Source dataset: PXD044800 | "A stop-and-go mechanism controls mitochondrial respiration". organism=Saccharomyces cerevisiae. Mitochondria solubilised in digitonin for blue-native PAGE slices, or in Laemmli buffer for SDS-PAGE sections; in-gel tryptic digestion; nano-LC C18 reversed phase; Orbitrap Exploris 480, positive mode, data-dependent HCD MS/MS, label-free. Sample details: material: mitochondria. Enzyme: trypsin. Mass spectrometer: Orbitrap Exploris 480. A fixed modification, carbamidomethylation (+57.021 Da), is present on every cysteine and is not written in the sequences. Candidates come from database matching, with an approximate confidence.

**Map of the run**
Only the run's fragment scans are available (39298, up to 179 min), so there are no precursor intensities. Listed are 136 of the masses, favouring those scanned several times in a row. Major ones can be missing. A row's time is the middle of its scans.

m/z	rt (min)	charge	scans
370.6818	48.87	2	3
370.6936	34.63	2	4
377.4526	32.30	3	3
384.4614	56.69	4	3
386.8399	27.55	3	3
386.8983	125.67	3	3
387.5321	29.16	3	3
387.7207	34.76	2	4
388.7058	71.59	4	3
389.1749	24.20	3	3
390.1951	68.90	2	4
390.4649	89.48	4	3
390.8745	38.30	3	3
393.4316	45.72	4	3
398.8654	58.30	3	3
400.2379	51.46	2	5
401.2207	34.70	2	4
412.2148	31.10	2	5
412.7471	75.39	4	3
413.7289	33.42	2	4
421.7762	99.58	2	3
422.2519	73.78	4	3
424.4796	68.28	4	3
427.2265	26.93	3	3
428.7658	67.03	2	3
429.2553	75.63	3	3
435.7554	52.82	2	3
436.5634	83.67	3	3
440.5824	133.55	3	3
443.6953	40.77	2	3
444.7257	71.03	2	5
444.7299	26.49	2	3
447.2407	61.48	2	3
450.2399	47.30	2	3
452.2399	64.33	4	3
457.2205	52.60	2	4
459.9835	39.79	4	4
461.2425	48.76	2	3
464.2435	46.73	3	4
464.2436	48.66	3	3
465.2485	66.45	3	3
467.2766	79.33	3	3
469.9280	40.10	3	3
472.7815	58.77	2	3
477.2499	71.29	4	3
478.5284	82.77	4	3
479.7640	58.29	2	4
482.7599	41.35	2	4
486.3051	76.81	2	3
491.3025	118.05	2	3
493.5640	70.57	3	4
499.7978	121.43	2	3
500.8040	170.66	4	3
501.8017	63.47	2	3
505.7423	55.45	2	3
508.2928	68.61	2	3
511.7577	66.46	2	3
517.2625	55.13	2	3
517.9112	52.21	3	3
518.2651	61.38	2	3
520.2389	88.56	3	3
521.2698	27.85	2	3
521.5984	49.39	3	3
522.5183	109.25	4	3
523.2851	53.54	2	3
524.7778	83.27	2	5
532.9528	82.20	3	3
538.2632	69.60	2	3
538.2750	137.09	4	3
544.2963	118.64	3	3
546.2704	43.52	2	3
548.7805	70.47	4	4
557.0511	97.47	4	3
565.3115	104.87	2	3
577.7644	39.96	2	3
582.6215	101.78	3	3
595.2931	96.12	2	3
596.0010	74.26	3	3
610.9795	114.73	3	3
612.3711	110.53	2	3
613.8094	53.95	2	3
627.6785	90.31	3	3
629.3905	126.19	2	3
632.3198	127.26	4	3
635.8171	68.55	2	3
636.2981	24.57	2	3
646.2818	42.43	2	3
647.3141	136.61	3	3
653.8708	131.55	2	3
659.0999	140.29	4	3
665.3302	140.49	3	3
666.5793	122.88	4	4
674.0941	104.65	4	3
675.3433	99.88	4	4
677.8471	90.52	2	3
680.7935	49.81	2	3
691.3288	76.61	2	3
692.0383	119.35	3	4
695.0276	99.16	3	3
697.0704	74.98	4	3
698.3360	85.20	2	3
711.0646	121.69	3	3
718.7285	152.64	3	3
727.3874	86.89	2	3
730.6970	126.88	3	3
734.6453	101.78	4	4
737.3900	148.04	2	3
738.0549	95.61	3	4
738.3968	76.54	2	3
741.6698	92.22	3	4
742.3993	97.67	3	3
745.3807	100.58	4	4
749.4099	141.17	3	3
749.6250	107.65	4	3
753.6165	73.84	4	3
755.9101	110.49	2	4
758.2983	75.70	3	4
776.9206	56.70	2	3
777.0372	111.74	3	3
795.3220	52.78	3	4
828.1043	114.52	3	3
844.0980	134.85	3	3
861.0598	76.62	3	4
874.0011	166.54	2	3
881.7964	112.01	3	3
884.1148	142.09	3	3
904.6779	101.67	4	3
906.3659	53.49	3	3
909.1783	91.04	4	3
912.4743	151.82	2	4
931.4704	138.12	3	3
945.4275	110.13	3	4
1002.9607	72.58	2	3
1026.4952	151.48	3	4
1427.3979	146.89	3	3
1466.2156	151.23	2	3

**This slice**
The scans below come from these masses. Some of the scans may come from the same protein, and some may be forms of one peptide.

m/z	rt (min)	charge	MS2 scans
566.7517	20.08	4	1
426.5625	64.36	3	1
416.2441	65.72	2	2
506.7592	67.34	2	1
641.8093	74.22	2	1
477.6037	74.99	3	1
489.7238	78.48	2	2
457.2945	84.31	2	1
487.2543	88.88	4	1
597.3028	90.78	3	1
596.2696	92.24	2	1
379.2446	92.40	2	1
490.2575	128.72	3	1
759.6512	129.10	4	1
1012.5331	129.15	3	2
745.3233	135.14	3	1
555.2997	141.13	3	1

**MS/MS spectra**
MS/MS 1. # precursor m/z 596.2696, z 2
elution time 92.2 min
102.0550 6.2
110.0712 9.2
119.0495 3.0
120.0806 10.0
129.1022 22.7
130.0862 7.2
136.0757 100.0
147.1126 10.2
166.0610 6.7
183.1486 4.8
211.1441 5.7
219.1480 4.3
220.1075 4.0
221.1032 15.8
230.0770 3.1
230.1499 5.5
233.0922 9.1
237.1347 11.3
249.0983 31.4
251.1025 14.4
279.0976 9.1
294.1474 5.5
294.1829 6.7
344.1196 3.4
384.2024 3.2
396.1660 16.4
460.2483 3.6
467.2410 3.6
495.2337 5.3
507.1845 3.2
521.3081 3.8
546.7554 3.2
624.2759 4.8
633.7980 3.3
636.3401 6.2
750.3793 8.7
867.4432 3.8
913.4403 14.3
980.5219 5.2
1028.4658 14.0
Putative peptide: YDYNDNIFK, probability 99%
Source protein: COX3 mRNA-specific translational activator PET494 (PET494, P07390)
Assignments: 120.0806 (imm(F)) | 129.1022 (y1-H2O+) | 130.0862 (y1-NH3+) | 136.0757 (imm(Y)) | 147.1126 (y1+) | 230.0770 (int ND) | 251.1025 (a2+) | 279.0976 (b2+) | 294.1829 (y2+) | 344.1196 (int NDN) | 507.1845 (int YNDN) | 521.3081 (y4+) | 636.3401 (y5+) | 750.3793 (y6+) | 913.4403 (y7+) | 1028.4658 (y8+)

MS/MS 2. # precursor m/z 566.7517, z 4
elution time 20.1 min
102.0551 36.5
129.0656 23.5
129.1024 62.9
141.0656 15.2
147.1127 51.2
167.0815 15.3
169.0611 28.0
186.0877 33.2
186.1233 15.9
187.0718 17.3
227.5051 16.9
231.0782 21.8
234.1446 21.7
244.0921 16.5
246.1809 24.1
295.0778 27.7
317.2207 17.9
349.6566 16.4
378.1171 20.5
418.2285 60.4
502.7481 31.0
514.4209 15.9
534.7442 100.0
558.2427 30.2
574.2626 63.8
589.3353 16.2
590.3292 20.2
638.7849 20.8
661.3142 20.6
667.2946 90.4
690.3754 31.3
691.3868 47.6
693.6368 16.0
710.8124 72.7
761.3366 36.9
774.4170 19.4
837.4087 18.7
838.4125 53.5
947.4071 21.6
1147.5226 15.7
Putative peptide: GQGKNEETSGEGGEDKNEPSSK, probability 99%
Source protein: Mitochondrial import inner membrane translocase subunit TIM50 (TIM50, Q02776)
Assignments: 102.0551 (imm(E)) | 129.1024 (y1-H2O+) | 147.1127 (y1+) | 169.0611 (b2-NH3+) | 186.0877 (b2+) | 186.1233 (int GK) | 187.0718 (int GE) | 234.1446 (y2+) | 244.0921 (int NE) | 418.2285 (y4+) | 574.2626 (y11++) | 638.7849 (y12++) | 661.3142 (y6+) | 667.2946 (y13++) | 693.6368 (y20+++) | 710.8124 (y14++) | 761.3366 (y15++) | 947.4071 (y18++) | 1147.5226 (y11+)

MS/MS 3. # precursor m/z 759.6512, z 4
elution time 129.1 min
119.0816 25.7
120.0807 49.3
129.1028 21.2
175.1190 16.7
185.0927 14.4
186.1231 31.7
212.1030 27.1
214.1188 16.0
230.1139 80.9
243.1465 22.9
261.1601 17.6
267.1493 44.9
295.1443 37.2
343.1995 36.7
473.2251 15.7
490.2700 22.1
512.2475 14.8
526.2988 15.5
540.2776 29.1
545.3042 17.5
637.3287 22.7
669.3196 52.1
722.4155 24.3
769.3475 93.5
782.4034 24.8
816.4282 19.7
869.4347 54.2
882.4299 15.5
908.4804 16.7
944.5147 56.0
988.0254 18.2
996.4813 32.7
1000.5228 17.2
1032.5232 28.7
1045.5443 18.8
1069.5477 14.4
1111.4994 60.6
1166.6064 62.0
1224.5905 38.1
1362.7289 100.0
Putative peptide: TQLFFPNVNSPSVNKPVPSISLETYTR, probability 99%
Source protein: COX3 mRNA-specific translational activator PET494 (PET494, P07390)
Assignments: 120.0807 (imm(F)) | 175.1190 (y1+) | 185.0927 (int SP) | 186.1231 (int NV-CO) | 212.1030 (b2-H2O+) | 214.1188 (int NV) | 230.1139 (b2+) | 243.1465 (int NK) | 261.1601 (int LF) | 267.1493 (int FF-CO) | 295.1443 (int FF) | 343.1995 (b3+) | 490.2700 (b4+) | 512.2475 (int PNVNS) | 526.2988 (int PSVNK) | 540.2776 (y4+) | 637.3287 (b5+) | 669.3196 (y5+) | 782.4034 (y6+) | 869.4347 (y7+) | 944.5147 (y17++) | 988.0254 (y18++) | 1069.5477 (y9+) | 1166.6064 (y10+) | 1362.7289 (y12+)

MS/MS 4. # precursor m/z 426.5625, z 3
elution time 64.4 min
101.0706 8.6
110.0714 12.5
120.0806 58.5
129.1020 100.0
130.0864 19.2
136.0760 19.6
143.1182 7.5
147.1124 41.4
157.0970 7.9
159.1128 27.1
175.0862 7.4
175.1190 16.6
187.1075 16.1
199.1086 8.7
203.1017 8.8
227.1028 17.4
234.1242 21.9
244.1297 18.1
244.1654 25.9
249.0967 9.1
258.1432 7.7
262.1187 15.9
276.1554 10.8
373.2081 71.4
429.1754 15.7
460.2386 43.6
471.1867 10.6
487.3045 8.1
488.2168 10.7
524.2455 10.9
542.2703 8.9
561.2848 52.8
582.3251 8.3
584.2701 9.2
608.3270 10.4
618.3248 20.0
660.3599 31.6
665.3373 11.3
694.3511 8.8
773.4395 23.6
Putative peptide: NFDKIVTSPEK, probability 99%
Source protein: COX3 mRNA-specific translational activator PET494 (PET494, P07390)
Assignments: 120.0806 (imm(F)) | 129.1020 (y1-H2O+) | 130.0864 (y1-NH3+) | 147.1124 (y1+) | 187.1075 (y3++) | 199.1086 (int PE-CO) | 227.1028 (int PE) | 234.1242 (a2+) | 244.1297 (int DK) | 258.1432 (y2-H2O+) | 262.1187 (b2+) | 276.1554 (y2+) | 373.2081 (y3+) | 460.2386 (y4+) | 488.2168 (b4-NH3+) | 561.2848 (y5+) | 618.3248 (b5+) | 660.3599 (y6+) | 773.4395 (y7+)

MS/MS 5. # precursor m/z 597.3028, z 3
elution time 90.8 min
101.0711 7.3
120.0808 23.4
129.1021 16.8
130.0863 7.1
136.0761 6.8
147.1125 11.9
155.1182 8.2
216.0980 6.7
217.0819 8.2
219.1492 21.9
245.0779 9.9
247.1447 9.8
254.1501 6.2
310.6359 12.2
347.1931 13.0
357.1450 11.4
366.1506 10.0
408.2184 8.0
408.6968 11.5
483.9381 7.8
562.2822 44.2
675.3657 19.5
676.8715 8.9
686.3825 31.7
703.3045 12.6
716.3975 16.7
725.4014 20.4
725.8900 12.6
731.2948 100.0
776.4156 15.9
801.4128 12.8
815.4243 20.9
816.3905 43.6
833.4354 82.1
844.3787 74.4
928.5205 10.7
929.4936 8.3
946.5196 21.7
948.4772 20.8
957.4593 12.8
Putative peptide: DEDRSQILGTISQAEK, probability 99%
Source protein: COX3 mRNA-specific translational activator PET494 (PET494, P07390)
Assignments: 101.0711 (imm(Q)) | 129.1021 (y1-H2O+) | 130.0863 (y1-NH3+) | 147.1125 (y1+) | 216.0980 (int SQ) | 217.0819 (a2+) | 245.0779 (b2+) | 347.1931 (y3+) | 357.1450 (b6-H2O++) | 366.1506 (b6++) | 408.2184 (y8-H2O++) | 562.2822 (y5+) | 675.3657 (y6+) | 703.3045 (a6+) | 731.2948 (b6+) | 776.4156 (y7+) | 815.4243 (y8-H2O+) | 833.4354 (y8+) | 844.3787 (b7+) | 929.4936 (y9-NH3+) | 946.5196 (y9+) | 957.4593 (b8+)

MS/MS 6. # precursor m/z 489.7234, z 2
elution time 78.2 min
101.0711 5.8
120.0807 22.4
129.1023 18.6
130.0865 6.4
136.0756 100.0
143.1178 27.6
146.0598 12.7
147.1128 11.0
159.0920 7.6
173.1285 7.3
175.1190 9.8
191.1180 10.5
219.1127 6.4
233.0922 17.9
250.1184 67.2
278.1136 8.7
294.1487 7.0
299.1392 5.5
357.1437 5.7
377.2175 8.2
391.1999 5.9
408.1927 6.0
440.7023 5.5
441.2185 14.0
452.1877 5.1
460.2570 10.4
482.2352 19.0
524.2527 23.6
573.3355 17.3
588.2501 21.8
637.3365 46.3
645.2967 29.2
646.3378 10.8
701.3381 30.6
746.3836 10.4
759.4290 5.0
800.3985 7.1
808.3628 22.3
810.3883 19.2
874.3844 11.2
Putative peptide: NYLM(+15.99)FM(+15.99)K, probability 99%
Source protein: Mitochondrial import inner membrane translocase subunit TIM50 (TIM50, Q02776)
Assignments: 120.0807 (imm(F)) | 129.1023 (y1-H2O+) | 130.0865 (y1-NH3+) | 136.0756 (imm(Y)) | 147.1128 (y1+) | 250.1184 (a2+) | 278.1136 (b2+) | 294.1487 (y2+) | 377.2175 (y3-CH4SO+) | 391.1999 (b3+) | 408.1927 (int LM(+15.99)F) | 441.2185 (y3+) | 524.2527 (y4-CH4SO+) | 588.2501 (y4+) | 637.3365 (y5-CH4SO+) | 701.3381 (y5+) | 800.3985 (y6-CH4SO+)

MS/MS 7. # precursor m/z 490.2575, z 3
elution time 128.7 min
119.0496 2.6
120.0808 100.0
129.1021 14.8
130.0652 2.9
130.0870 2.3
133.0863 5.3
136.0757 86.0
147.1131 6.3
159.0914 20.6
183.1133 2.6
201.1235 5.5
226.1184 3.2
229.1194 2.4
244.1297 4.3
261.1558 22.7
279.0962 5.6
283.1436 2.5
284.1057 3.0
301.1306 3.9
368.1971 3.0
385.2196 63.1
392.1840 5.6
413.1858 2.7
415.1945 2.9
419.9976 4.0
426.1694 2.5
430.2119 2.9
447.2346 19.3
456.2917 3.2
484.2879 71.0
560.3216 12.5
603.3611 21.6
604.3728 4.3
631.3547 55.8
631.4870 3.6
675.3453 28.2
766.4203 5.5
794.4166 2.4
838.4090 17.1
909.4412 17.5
Putative peptide: RIDVFYDLWNK, probability 99%
Source protein: COX3 mRNA-specific translational activator PET494 (PET494, P07390)
Assignments: 120.0808 (imm(F)) | 129.1021 (y1-H2O+) | 130.0870 (y1-NH3+) | 136.0757 (imm(Y)) | 147.1131 (y1+) | 159.0914 (imm(W)) | 201.1235 (int ID-CO) | 229.1194 (int ID) | 244.1297 (y2-NH3+) | 261.1558 (y2+) | 279.0962 (int YD) | 301.1306 (int WN) | 368.1971 (b3-NH3+) | 385.2196 (b3+) | 392.1840 (int YDL) | 415.1945 (int DLW) | 430.2119 (y3-NH3+) | 447.2346 (y3+) | 456.2917 (a4+) | 484.2879 (b4+) | 560.3216 (y4+) | 603.3611 (a5+) | 631.3547 (b5+) | 675.3453 (y5+) | 766.4203 (a6+) | 794.4166 (b6+) | 838.4090 (y6+) | 909.4412 (b7+)

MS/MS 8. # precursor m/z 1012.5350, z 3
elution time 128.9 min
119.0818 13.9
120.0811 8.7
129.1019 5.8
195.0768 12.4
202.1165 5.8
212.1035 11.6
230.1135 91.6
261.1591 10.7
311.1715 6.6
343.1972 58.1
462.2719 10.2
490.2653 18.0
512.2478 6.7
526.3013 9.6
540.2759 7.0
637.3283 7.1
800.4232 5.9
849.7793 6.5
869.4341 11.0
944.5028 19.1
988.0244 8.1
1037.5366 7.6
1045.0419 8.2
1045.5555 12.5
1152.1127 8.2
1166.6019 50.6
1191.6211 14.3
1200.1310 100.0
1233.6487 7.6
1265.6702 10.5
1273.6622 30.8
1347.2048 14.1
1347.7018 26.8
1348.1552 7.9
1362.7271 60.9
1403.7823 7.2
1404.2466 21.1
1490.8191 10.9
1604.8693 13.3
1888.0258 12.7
Same neutral mass as scan 3, in a different charge state and at about the same time. Shared peaks include that scan's b4+, b5+, y4+, y7+, y10+, y12+, y17++ and y18++.
Putative peptide: TQLFFPNVNSPSVNKPVPSISLETYTR, probability 99%
Source protein: COX3 mRNA-specific translational activator PET494 (PET494, P07390)
Assignments: 120.0811 (imm(F)) | 202.1165 (a2+) | 212.1035 (b2-H2O+) | 230.1135 (b2+) | 261.1591 (int LF) | 311.1715 (int PNV) | 343.1972 (b3+) | 462.2719 (a4+) | 490.2653 (b4+) | 512.2478 (int PNVNS) | 526.3013 (int PSVNK) | 540.2759 (y4+) | 637.3283 (b5+) | 869.4341 (y7+) | 944.5028 (y17++) | 988.0244 (y18++) | 1045.0419 (y19++) | 1166.6019 (y10+) | 1191.6211 (y22-NH3++) | 1200.1310 (y22++) | 1265.6702 (y11+) | 1273.6622 (y23++) | 1347.2048 (y24++) | 1347.7018 (y24++ 13C) | 1362.7271 (y12+) | 1490.8191 (y13+) | 1604.8693 (y14+) | 1888.0258 (y17+)

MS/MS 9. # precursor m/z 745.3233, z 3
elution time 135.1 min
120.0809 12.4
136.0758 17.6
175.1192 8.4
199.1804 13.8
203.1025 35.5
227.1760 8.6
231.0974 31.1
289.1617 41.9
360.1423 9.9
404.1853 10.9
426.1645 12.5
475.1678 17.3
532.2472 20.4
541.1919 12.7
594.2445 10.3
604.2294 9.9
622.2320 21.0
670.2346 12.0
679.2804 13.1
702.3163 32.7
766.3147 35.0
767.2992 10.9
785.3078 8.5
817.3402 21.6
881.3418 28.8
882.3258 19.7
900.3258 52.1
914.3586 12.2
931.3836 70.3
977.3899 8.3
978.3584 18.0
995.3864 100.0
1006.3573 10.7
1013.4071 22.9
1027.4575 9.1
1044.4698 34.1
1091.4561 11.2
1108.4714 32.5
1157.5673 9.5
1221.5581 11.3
Putative peptide: TEEDFYDILINDSM(+15.99)QDNR, probability 99%
Source protein: COX3 mRNA-specific translational activator PET494 (PET494, P07390)
Assignments: 120.0809 (imm(F)) | 136.0758 (imm(Y)) | 175.1192 (y1+) | 199.1804 (int IL-CO) | 203.1025 (a2+) | 227.1760 (int IL) | 231.0974 (b2+) | 289.1617 (y2+) | 360.1423 (b3+) | 404.1853 (y3+) | 426.1645 (int DFY) | 475.1678 (b4+) | 532.2472 (y4+) | 541.1919 (int DFYD) | 594.2445 (a5+) | 604.2294 (b5-H2O+) | 622.2320 (b5+) | 679.2804 (y5+) | 702.3163 (y6-CH4SO+) | 766.3147 (y6+) | 785.3078 (b6+) | 817.3402 (y7-CH4SO+) | 881.3418 (y7+) | 900.3258 (b7+) | 931.3836 (y8-CH4SO+) | 978.3584 (y8-NH3+) | 995.3864 (y8+) | 1013.4071 (b8+) | 1044.4698 (y9-CH4SO+) | 1108.4714 (y9+) | 1221.5581 (y10+)

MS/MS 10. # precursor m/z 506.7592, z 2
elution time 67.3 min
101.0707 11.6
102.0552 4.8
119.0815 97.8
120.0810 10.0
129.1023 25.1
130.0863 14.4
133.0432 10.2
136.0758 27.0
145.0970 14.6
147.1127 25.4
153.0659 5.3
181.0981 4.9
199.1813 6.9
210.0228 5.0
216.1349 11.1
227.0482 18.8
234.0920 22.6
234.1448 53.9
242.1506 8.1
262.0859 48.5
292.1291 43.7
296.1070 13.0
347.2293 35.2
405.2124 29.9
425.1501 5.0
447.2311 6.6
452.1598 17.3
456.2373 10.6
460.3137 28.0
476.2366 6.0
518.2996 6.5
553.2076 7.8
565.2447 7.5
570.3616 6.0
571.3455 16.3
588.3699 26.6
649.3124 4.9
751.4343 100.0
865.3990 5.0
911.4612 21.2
Putative peptide: TCYQILSK, probability 99%
Source protein: COX3 mRNA-specific translational activator PET494 (PET494, P07390)
Assignments: 101.0707 (imm(Q)) | 129.1023 (y1-H2O+) | 130.0863 (y1-NH3+) | 133.0432 (imm(C(cam))) | 136.0758 (imm(Y)) | 147.1127 (y1+) | 216.1349 (y2-H2O+) | 234.0920 (a2+) | 234.1448 (y2+) | 242.1506 (int QI) | 262.0859 (b2+) | 292.1291 (int YQ) | 347.2293 (y3+) | 405.2124 (int YQI) | 425.1501 (b3+) | 447.2311 (y7-H2O++) | 452.1598 (int CYQ) | 456.2373 (y7++) | 460.3137 (y4+) | 518.2996 (int YQIL) | 553.2076 (b4+) | 565.2447 (int CYQI) | 570.3616 (y5-H2O+) | 571.3455 (y5-NH3+) | 588.3699 (y5+) | 751.4343 (y6+) | 911.4612 (y7+)

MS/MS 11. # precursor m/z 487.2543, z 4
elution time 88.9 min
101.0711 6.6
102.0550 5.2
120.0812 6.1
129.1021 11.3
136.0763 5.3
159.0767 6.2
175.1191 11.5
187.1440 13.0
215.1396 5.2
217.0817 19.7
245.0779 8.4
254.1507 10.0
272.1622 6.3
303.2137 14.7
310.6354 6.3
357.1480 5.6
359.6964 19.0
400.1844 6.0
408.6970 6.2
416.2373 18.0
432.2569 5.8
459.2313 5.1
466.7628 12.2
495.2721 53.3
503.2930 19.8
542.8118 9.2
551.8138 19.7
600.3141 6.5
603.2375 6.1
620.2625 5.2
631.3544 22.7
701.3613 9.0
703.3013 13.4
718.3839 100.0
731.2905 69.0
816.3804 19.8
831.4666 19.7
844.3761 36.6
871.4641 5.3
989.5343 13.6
Against scan 5, the neutral mass is about 156.10 Da heavier. The peaks in common include scan 5's b2+, b6+ and b7+. Shifted by that mass: that scan's y1+ to 303.2137 (y2+ here), y3+ to 503.2930 (y4+ here), y5+ to 718.3839 (y6+ here), y6+ to 831.4666 (y7+ here), y8+ to 989.5343 (y9+ here).
Putative peptide: DEDRSQILGTISQAEKR, probability 99%
Source protein: COX3 mRNA-specific translational activator PET494 (PET494, P07390)
Assignments: 101.0711 (imm(Q)) | 102.0550 (imm(E)) | 159.0767 (int GT) | 175.1191 (y1+) | 187.1440 (int TI-CO) | 215.1396 (int TI) | 217.0817 (a2+) | 245.0779 (b2+) | 254.1507 (int LGT-H2O) | 272.1622 (int LGT) | 303.2137 (y2+) | 357.1480 (b6-H2O++) | 359.6964 (y6++) | 416.2373 (y7++) | 432.2569 (y3+) | 466.7628 (y8++) | 495.2721 (y9++) | 503.2930 (y4+) | 542.8118 (y10-H2O++) | 551.8138 (y10++) | 603.2375 (b5+) | 631.3544 (y5+) | 701.3613 (y6-NH3+) | 703.3013 (a6+) | 718.3839 (y6+) | 731.2905 (b6+) | 816.3804 (a7+) | 831.4666 (y7+) | 844.3761 (b7+) | 989.5343 (y9+)

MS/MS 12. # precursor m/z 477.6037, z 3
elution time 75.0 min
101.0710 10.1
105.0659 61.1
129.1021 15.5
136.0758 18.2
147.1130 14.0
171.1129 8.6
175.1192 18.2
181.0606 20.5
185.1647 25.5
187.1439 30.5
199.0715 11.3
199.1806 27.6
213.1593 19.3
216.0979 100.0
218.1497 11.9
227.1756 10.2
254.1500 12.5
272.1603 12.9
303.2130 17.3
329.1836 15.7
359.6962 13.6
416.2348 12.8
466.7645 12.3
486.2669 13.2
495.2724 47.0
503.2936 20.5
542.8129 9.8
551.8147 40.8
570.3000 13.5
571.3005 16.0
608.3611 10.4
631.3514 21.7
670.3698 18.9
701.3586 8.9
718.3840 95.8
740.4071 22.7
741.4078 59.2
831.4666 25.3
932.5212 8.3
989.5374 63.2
Relative to scan 11, this peptide measures about 515.20 Da lighter. Shared peaks include scan 11's y6+, y6++, y7+, y7++, y8++, y9+, y9++ and y10++. Moved by the same mass: that scan's b6+ to 216.0979 (b2+ here), b7+ to 329.1836 (b3+ here).
Putative peptide: SQILGTISQAEKR, probability 99%
Source protein: COX3 mRNA-specific translational activator PET494 (PET494, P07390)
Assignments: 101.0710 (imm(Q)) | 171.1129 (int LG) | 175.1192 (y1+) | 199.0715 (b2-NH3+) | 199.1806 (int IL-CO) | 216.0979 (b2+) | 227.1756 (int IL) | 254.1500 (int LGT-H2O) | 272.1603 (int LGT) | 303.2130 (y2+) | 329.1836 (b3+) | 359.6962 (y6++) | 416.2348 (y7++) | 466.7645 (y8++) | 486.2669 (y4-NH3+) | 495.2724 (y9++) | 503.2936 (y4+) | 542.8129 (y10-H2O++) | 551.8147 (y10++) | 608.3611 (y11++) | 631.3514 (y5+) | 701.3586 (y6-NH3+) | 718.3840 (y6+) | 831.4666 (y7+) | 932.5212 (y8+) | 989.5374 (y9+)

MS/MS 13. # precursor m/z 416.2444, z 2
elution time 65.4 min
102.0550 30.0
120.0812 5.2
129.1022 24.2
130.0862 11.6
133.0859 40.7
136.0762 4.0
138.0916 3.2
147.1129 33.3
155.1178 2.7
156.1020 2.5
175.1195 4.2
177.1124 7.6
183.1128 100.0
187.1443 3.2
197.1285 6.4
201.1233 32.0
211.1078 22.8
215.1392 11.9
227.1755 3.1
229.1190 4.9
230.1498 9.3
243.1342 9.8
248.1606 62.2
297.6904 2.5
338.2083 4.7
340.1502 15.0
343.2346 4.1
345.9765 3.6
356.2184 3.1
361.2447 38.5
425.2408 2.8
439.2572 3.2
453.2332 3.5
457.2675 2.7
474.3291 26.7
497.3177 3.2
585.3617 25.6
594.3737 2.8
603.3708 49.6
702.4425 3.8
Putative peptide: EVELLTK, probability 99%
Source protein: COX3 mRNA-specific translational activator PET494 (PET494, P07390)
Assignments: 102.0550 (a1+) | 129.1022 (y1-H2O+) | 130.0862 (y1-NH3+) | 147.1129 (y1+) | 187.1443 (int LT-CO) | 197.1285 (int LT-H2O) | 201.1233 (a2+) | 211.1078 (b2-H2O+) | 215.1392 (int LT) | 227.1755 (int LL) | 229.1190 (b2+) | 230.1498 (y2-H2O+) | 243.1342 (int EL) | 248.1606 (y2+) | 338.2083 (int ELL-H2O) | 340.1502 (b3-H2O+) | 343.2346 (y3-H2O+) | 356.2184 (int ELL) | 361.2447 (y3+) | 453.2332 (b4-H2O+) | 457.2675 (int ELLT) | 474.3291 (y4+) | 585.3617 (y5-H2O+) | 603.3708 (y5+) | 702.4425 (y6+)

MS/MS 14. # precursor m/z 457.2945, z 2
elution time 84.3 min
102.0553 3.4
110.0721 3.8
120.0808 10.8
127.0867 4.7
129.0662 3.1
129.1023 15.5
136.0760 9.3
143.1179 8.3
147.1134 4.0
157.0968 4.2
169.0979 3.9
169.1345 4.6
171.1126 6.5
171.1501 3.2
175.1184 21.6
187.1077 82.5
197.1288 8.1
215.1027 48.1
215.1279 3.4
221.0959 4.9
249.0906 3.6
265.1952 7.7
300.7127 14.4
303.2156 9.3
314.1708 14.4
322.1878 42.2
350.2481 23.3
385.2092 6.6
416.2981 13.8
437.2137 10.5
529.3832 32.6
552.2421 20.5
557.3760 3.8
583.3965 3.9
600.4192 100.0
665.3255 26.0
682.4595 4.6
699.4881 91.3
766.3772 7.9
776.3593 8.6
Putative peptide: DVVALLKR, probability 99%
Source protein: COX3 mRNA-specific translational activator PET494 (PET494, P07390)
Assignments: 143.1179 (int VA-CO) | 171.1126 (int VA) | 175.1184 (y1+) | 187.1077 (a2+) | 215.1027 (b2+) | 265.1952 (y4++) | 300.7127 (y5++) | 303.2156 (y2+) | 314.1708 (b3+) | 350.2481 (y6++) | 385.2092 (b4+) | 416.2981 (y3+) | 529.3832 (y4+) | 583.3965 (y5-NH3+) | 600.4192 (y5+) | 682.4595 (y6-NH3+) | 699.4881 (y6+)

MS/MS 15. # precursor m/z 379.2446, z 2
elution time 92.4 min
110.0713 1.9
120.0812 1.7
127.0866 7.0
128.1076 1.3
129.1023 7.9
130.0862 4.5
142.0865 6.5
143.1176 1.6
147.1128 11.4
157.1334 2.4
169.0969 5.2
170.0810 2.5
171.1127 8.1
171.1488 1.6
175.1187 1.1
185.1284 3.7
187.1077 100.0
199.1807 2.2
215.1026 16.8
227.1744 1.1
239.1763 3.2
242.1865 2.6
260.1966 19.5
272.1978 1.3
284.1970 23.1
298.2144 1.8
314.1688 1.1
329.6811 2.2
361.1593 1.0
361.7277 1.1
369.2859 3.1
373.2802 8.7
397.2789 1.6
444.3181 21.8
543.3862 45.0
Relative to scan 14, this peptide measures about 156.10 Da lighter. The peaks in common include that scan's b2+ and b3+. Moved by the same mass: scan 14's y2+ to 147.1128 (y1+ here), y3+ to 260.1966 (y2+ here), y4+ to 373.2802 (y3+ here), y5+ to 444.3181 (y4+ here), y6+ to 543.3862 (y5+ here).
Putative peptide: DVVALLK, probability 99%
Source protein: COX3 mRNA-specific translational activator PET494 (PET494, P07390)
Assignments: 129.1023 (y1-H2O+) | 130.0862 (y1-NH3+) | 143.1176 (int VA-CO) | 147.1128 (y1+) | 157.1334 (int AL-CO) | 171.1127 (int VA) | 185.1284 (int AL) | 187.1077 (a2+) | 199.1807 (int LL-CO) | 215.1026 (b2+) | 227.1744 (int LL) | 242.1865 (y2-H2O+) | 260.1966 (y2+) | 272.1978 (y5++) | 284.1970 (int VAL) | 298.2144 (int ALL) | 314.1688 (b3+) | 373.2802 (y3+) | 397.2789 (int VALL) | 444.3181 (y4+) | 543.3862 (y5+)

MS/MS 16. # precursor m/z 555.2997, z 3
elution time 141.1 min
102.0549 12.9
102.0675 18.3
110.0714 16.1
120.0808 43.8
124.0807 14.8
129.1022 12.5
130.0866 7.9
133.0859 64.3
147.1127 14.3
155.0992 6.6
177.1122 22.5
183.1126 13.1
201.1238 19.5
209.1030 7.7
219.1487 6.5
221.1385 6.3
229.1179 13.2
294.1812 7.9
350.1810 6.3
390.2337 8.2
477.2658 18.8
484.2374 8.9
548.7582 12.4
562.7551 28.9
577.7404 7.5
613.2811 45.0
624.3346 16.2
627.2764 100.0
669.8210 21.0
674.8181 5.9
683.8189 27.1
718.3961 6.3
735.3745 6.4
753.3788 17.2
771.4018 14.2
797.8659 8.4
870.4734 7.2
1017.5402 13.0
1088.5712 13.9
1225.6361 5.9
Putative peptide: LDPIHAFVSYNLFK, probability 99%
Source protein: Mitochondrial import inner membrane translocase subunit TIM50 (TIM50, Q02776)
Assignments: 110.0714 (imm(H)) | 120.0808 (imm(F)) | 129.1022 (y1-H2O+) | 130.0866 (y1-NH3+) | 147.1127 (y1+) | 201.1238 (a2+) | 229.1179 (b2+) | 294.1812 (y2+) | 718.3961 (y12++) | 771.4018 (y6+) | 870.4734 (y7+) | 1017.5402 (y8+) | 1088.5712 (y9+) | 1225.6361 (y10+)

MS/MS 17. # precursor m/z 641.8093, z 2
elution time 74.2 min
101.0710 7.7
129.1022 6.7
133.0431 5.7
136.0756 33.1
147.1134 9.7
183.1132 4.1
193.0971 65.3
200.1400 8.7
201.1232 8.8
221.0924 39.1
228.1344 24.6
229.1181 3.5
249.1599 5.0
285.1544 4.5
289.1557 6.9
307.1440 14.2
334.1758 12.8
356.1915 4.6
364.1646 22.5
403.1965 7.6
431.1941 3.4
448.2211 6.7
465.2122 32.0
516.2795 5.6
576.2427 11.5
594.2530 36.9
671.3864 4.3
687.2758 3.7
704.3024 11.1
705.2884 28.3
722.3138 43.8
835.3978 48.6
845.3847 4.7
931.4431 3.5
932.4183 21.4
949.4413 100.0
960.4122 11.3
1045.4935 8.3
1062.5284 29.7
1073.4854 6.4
Putative peptide: GYINLQETGCK, probability 99%
Source protein: COX3 mRNA-specific translational activator PET494 (PET494, P07390)
Assignments: 101.0710 (imm(Q)) | 129.1022 (y1-H2O+) | 133.0431 (imm(C(cam))) | 136.0756 (imm(Y)) | 147.1134 (y1+) | 193.0971 (a2+) | 200.1400 (int IN-CO) | 221.0924 (b2+) | 228.1344 (int IN) | 307.1440 (y2+) | 334.1758 (b3+) | 356.1915 (int NLQ) | 364.1646 (y3+) | 431.1941 (b4-NH3+) | 448.2211 (b4+) | 465.2122 (y4+) | 576.2427 (y5-H2O+) | 594.2530 (y5+) | 704.3024 (y6-H2O+) | 705.2884 (y6-NH3+) | 722.3138 (y6+) | 835.3978 (y7+) | 932.4183 (y8-NH3+) | 949.4413 (y8+) | 1045.4935 (y9-NH3+) | 1062.5284 (y9+)

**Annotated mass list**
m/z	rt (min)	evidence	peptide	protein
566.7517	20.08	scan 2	GQGKNEETSGEGGEDKNEPSSK	TIM50
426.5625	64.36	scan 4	NFDKIVTSPEK	PET494
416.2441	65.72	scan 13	EVELLTK	PET494
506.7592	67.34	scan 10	TCYQILSK	PET494
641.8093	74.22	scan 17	GYINLQETGCK	PET494
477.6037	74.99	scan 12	SQILGTISQAEKR	PET494
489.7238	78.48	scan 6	NYLM(+15.99)FM(+15.99)K	TIM50
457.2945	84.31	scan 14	DVVALLKR	PET494
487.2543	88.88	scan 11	DEDRSQILGTISQAEKR	PET494
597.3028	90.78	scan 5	DEDRSQILGTISQAEK	PET494
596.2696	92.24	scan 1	YDYNDNIFK	PET494
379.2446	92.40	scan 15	DVVALLK	PET494
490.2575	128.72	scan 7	RIDVFYDLWNK	PET494
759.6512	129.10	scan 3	TQLFFPNVNSPSVNKPVPSISLETYTR	PET494
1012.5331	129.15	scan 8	TQLFFPNVNSPSVNKPVPSISLETYTR	PET494
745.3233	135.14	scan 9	TEEDFYDILINDSM(+15.99)QDNR	PET494
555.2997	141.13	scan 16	LDPIHAFVSYNLFK	TIM50

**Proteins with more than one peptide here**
- Scans 1, 3, 4, 5, 7, 8, 9, 10, 11, 12, 13, 14, 15 and 17: 13 peptides of COX3 mRNA-specific translational activator PET494 (PET494, P07390). These scans cover residues 226-232, 242-263, 333-350, 367-393, 397-416, 446-470 and 473-480 of its 489 residues.
- Scans 2, 6 and 16: 3 peptides of Mitochondrial import inner membrane translocase subunit TIM50 (TIM50, Q02776). These scans cover residues 72-93, 252-265 and 405-411 of its 476 residues.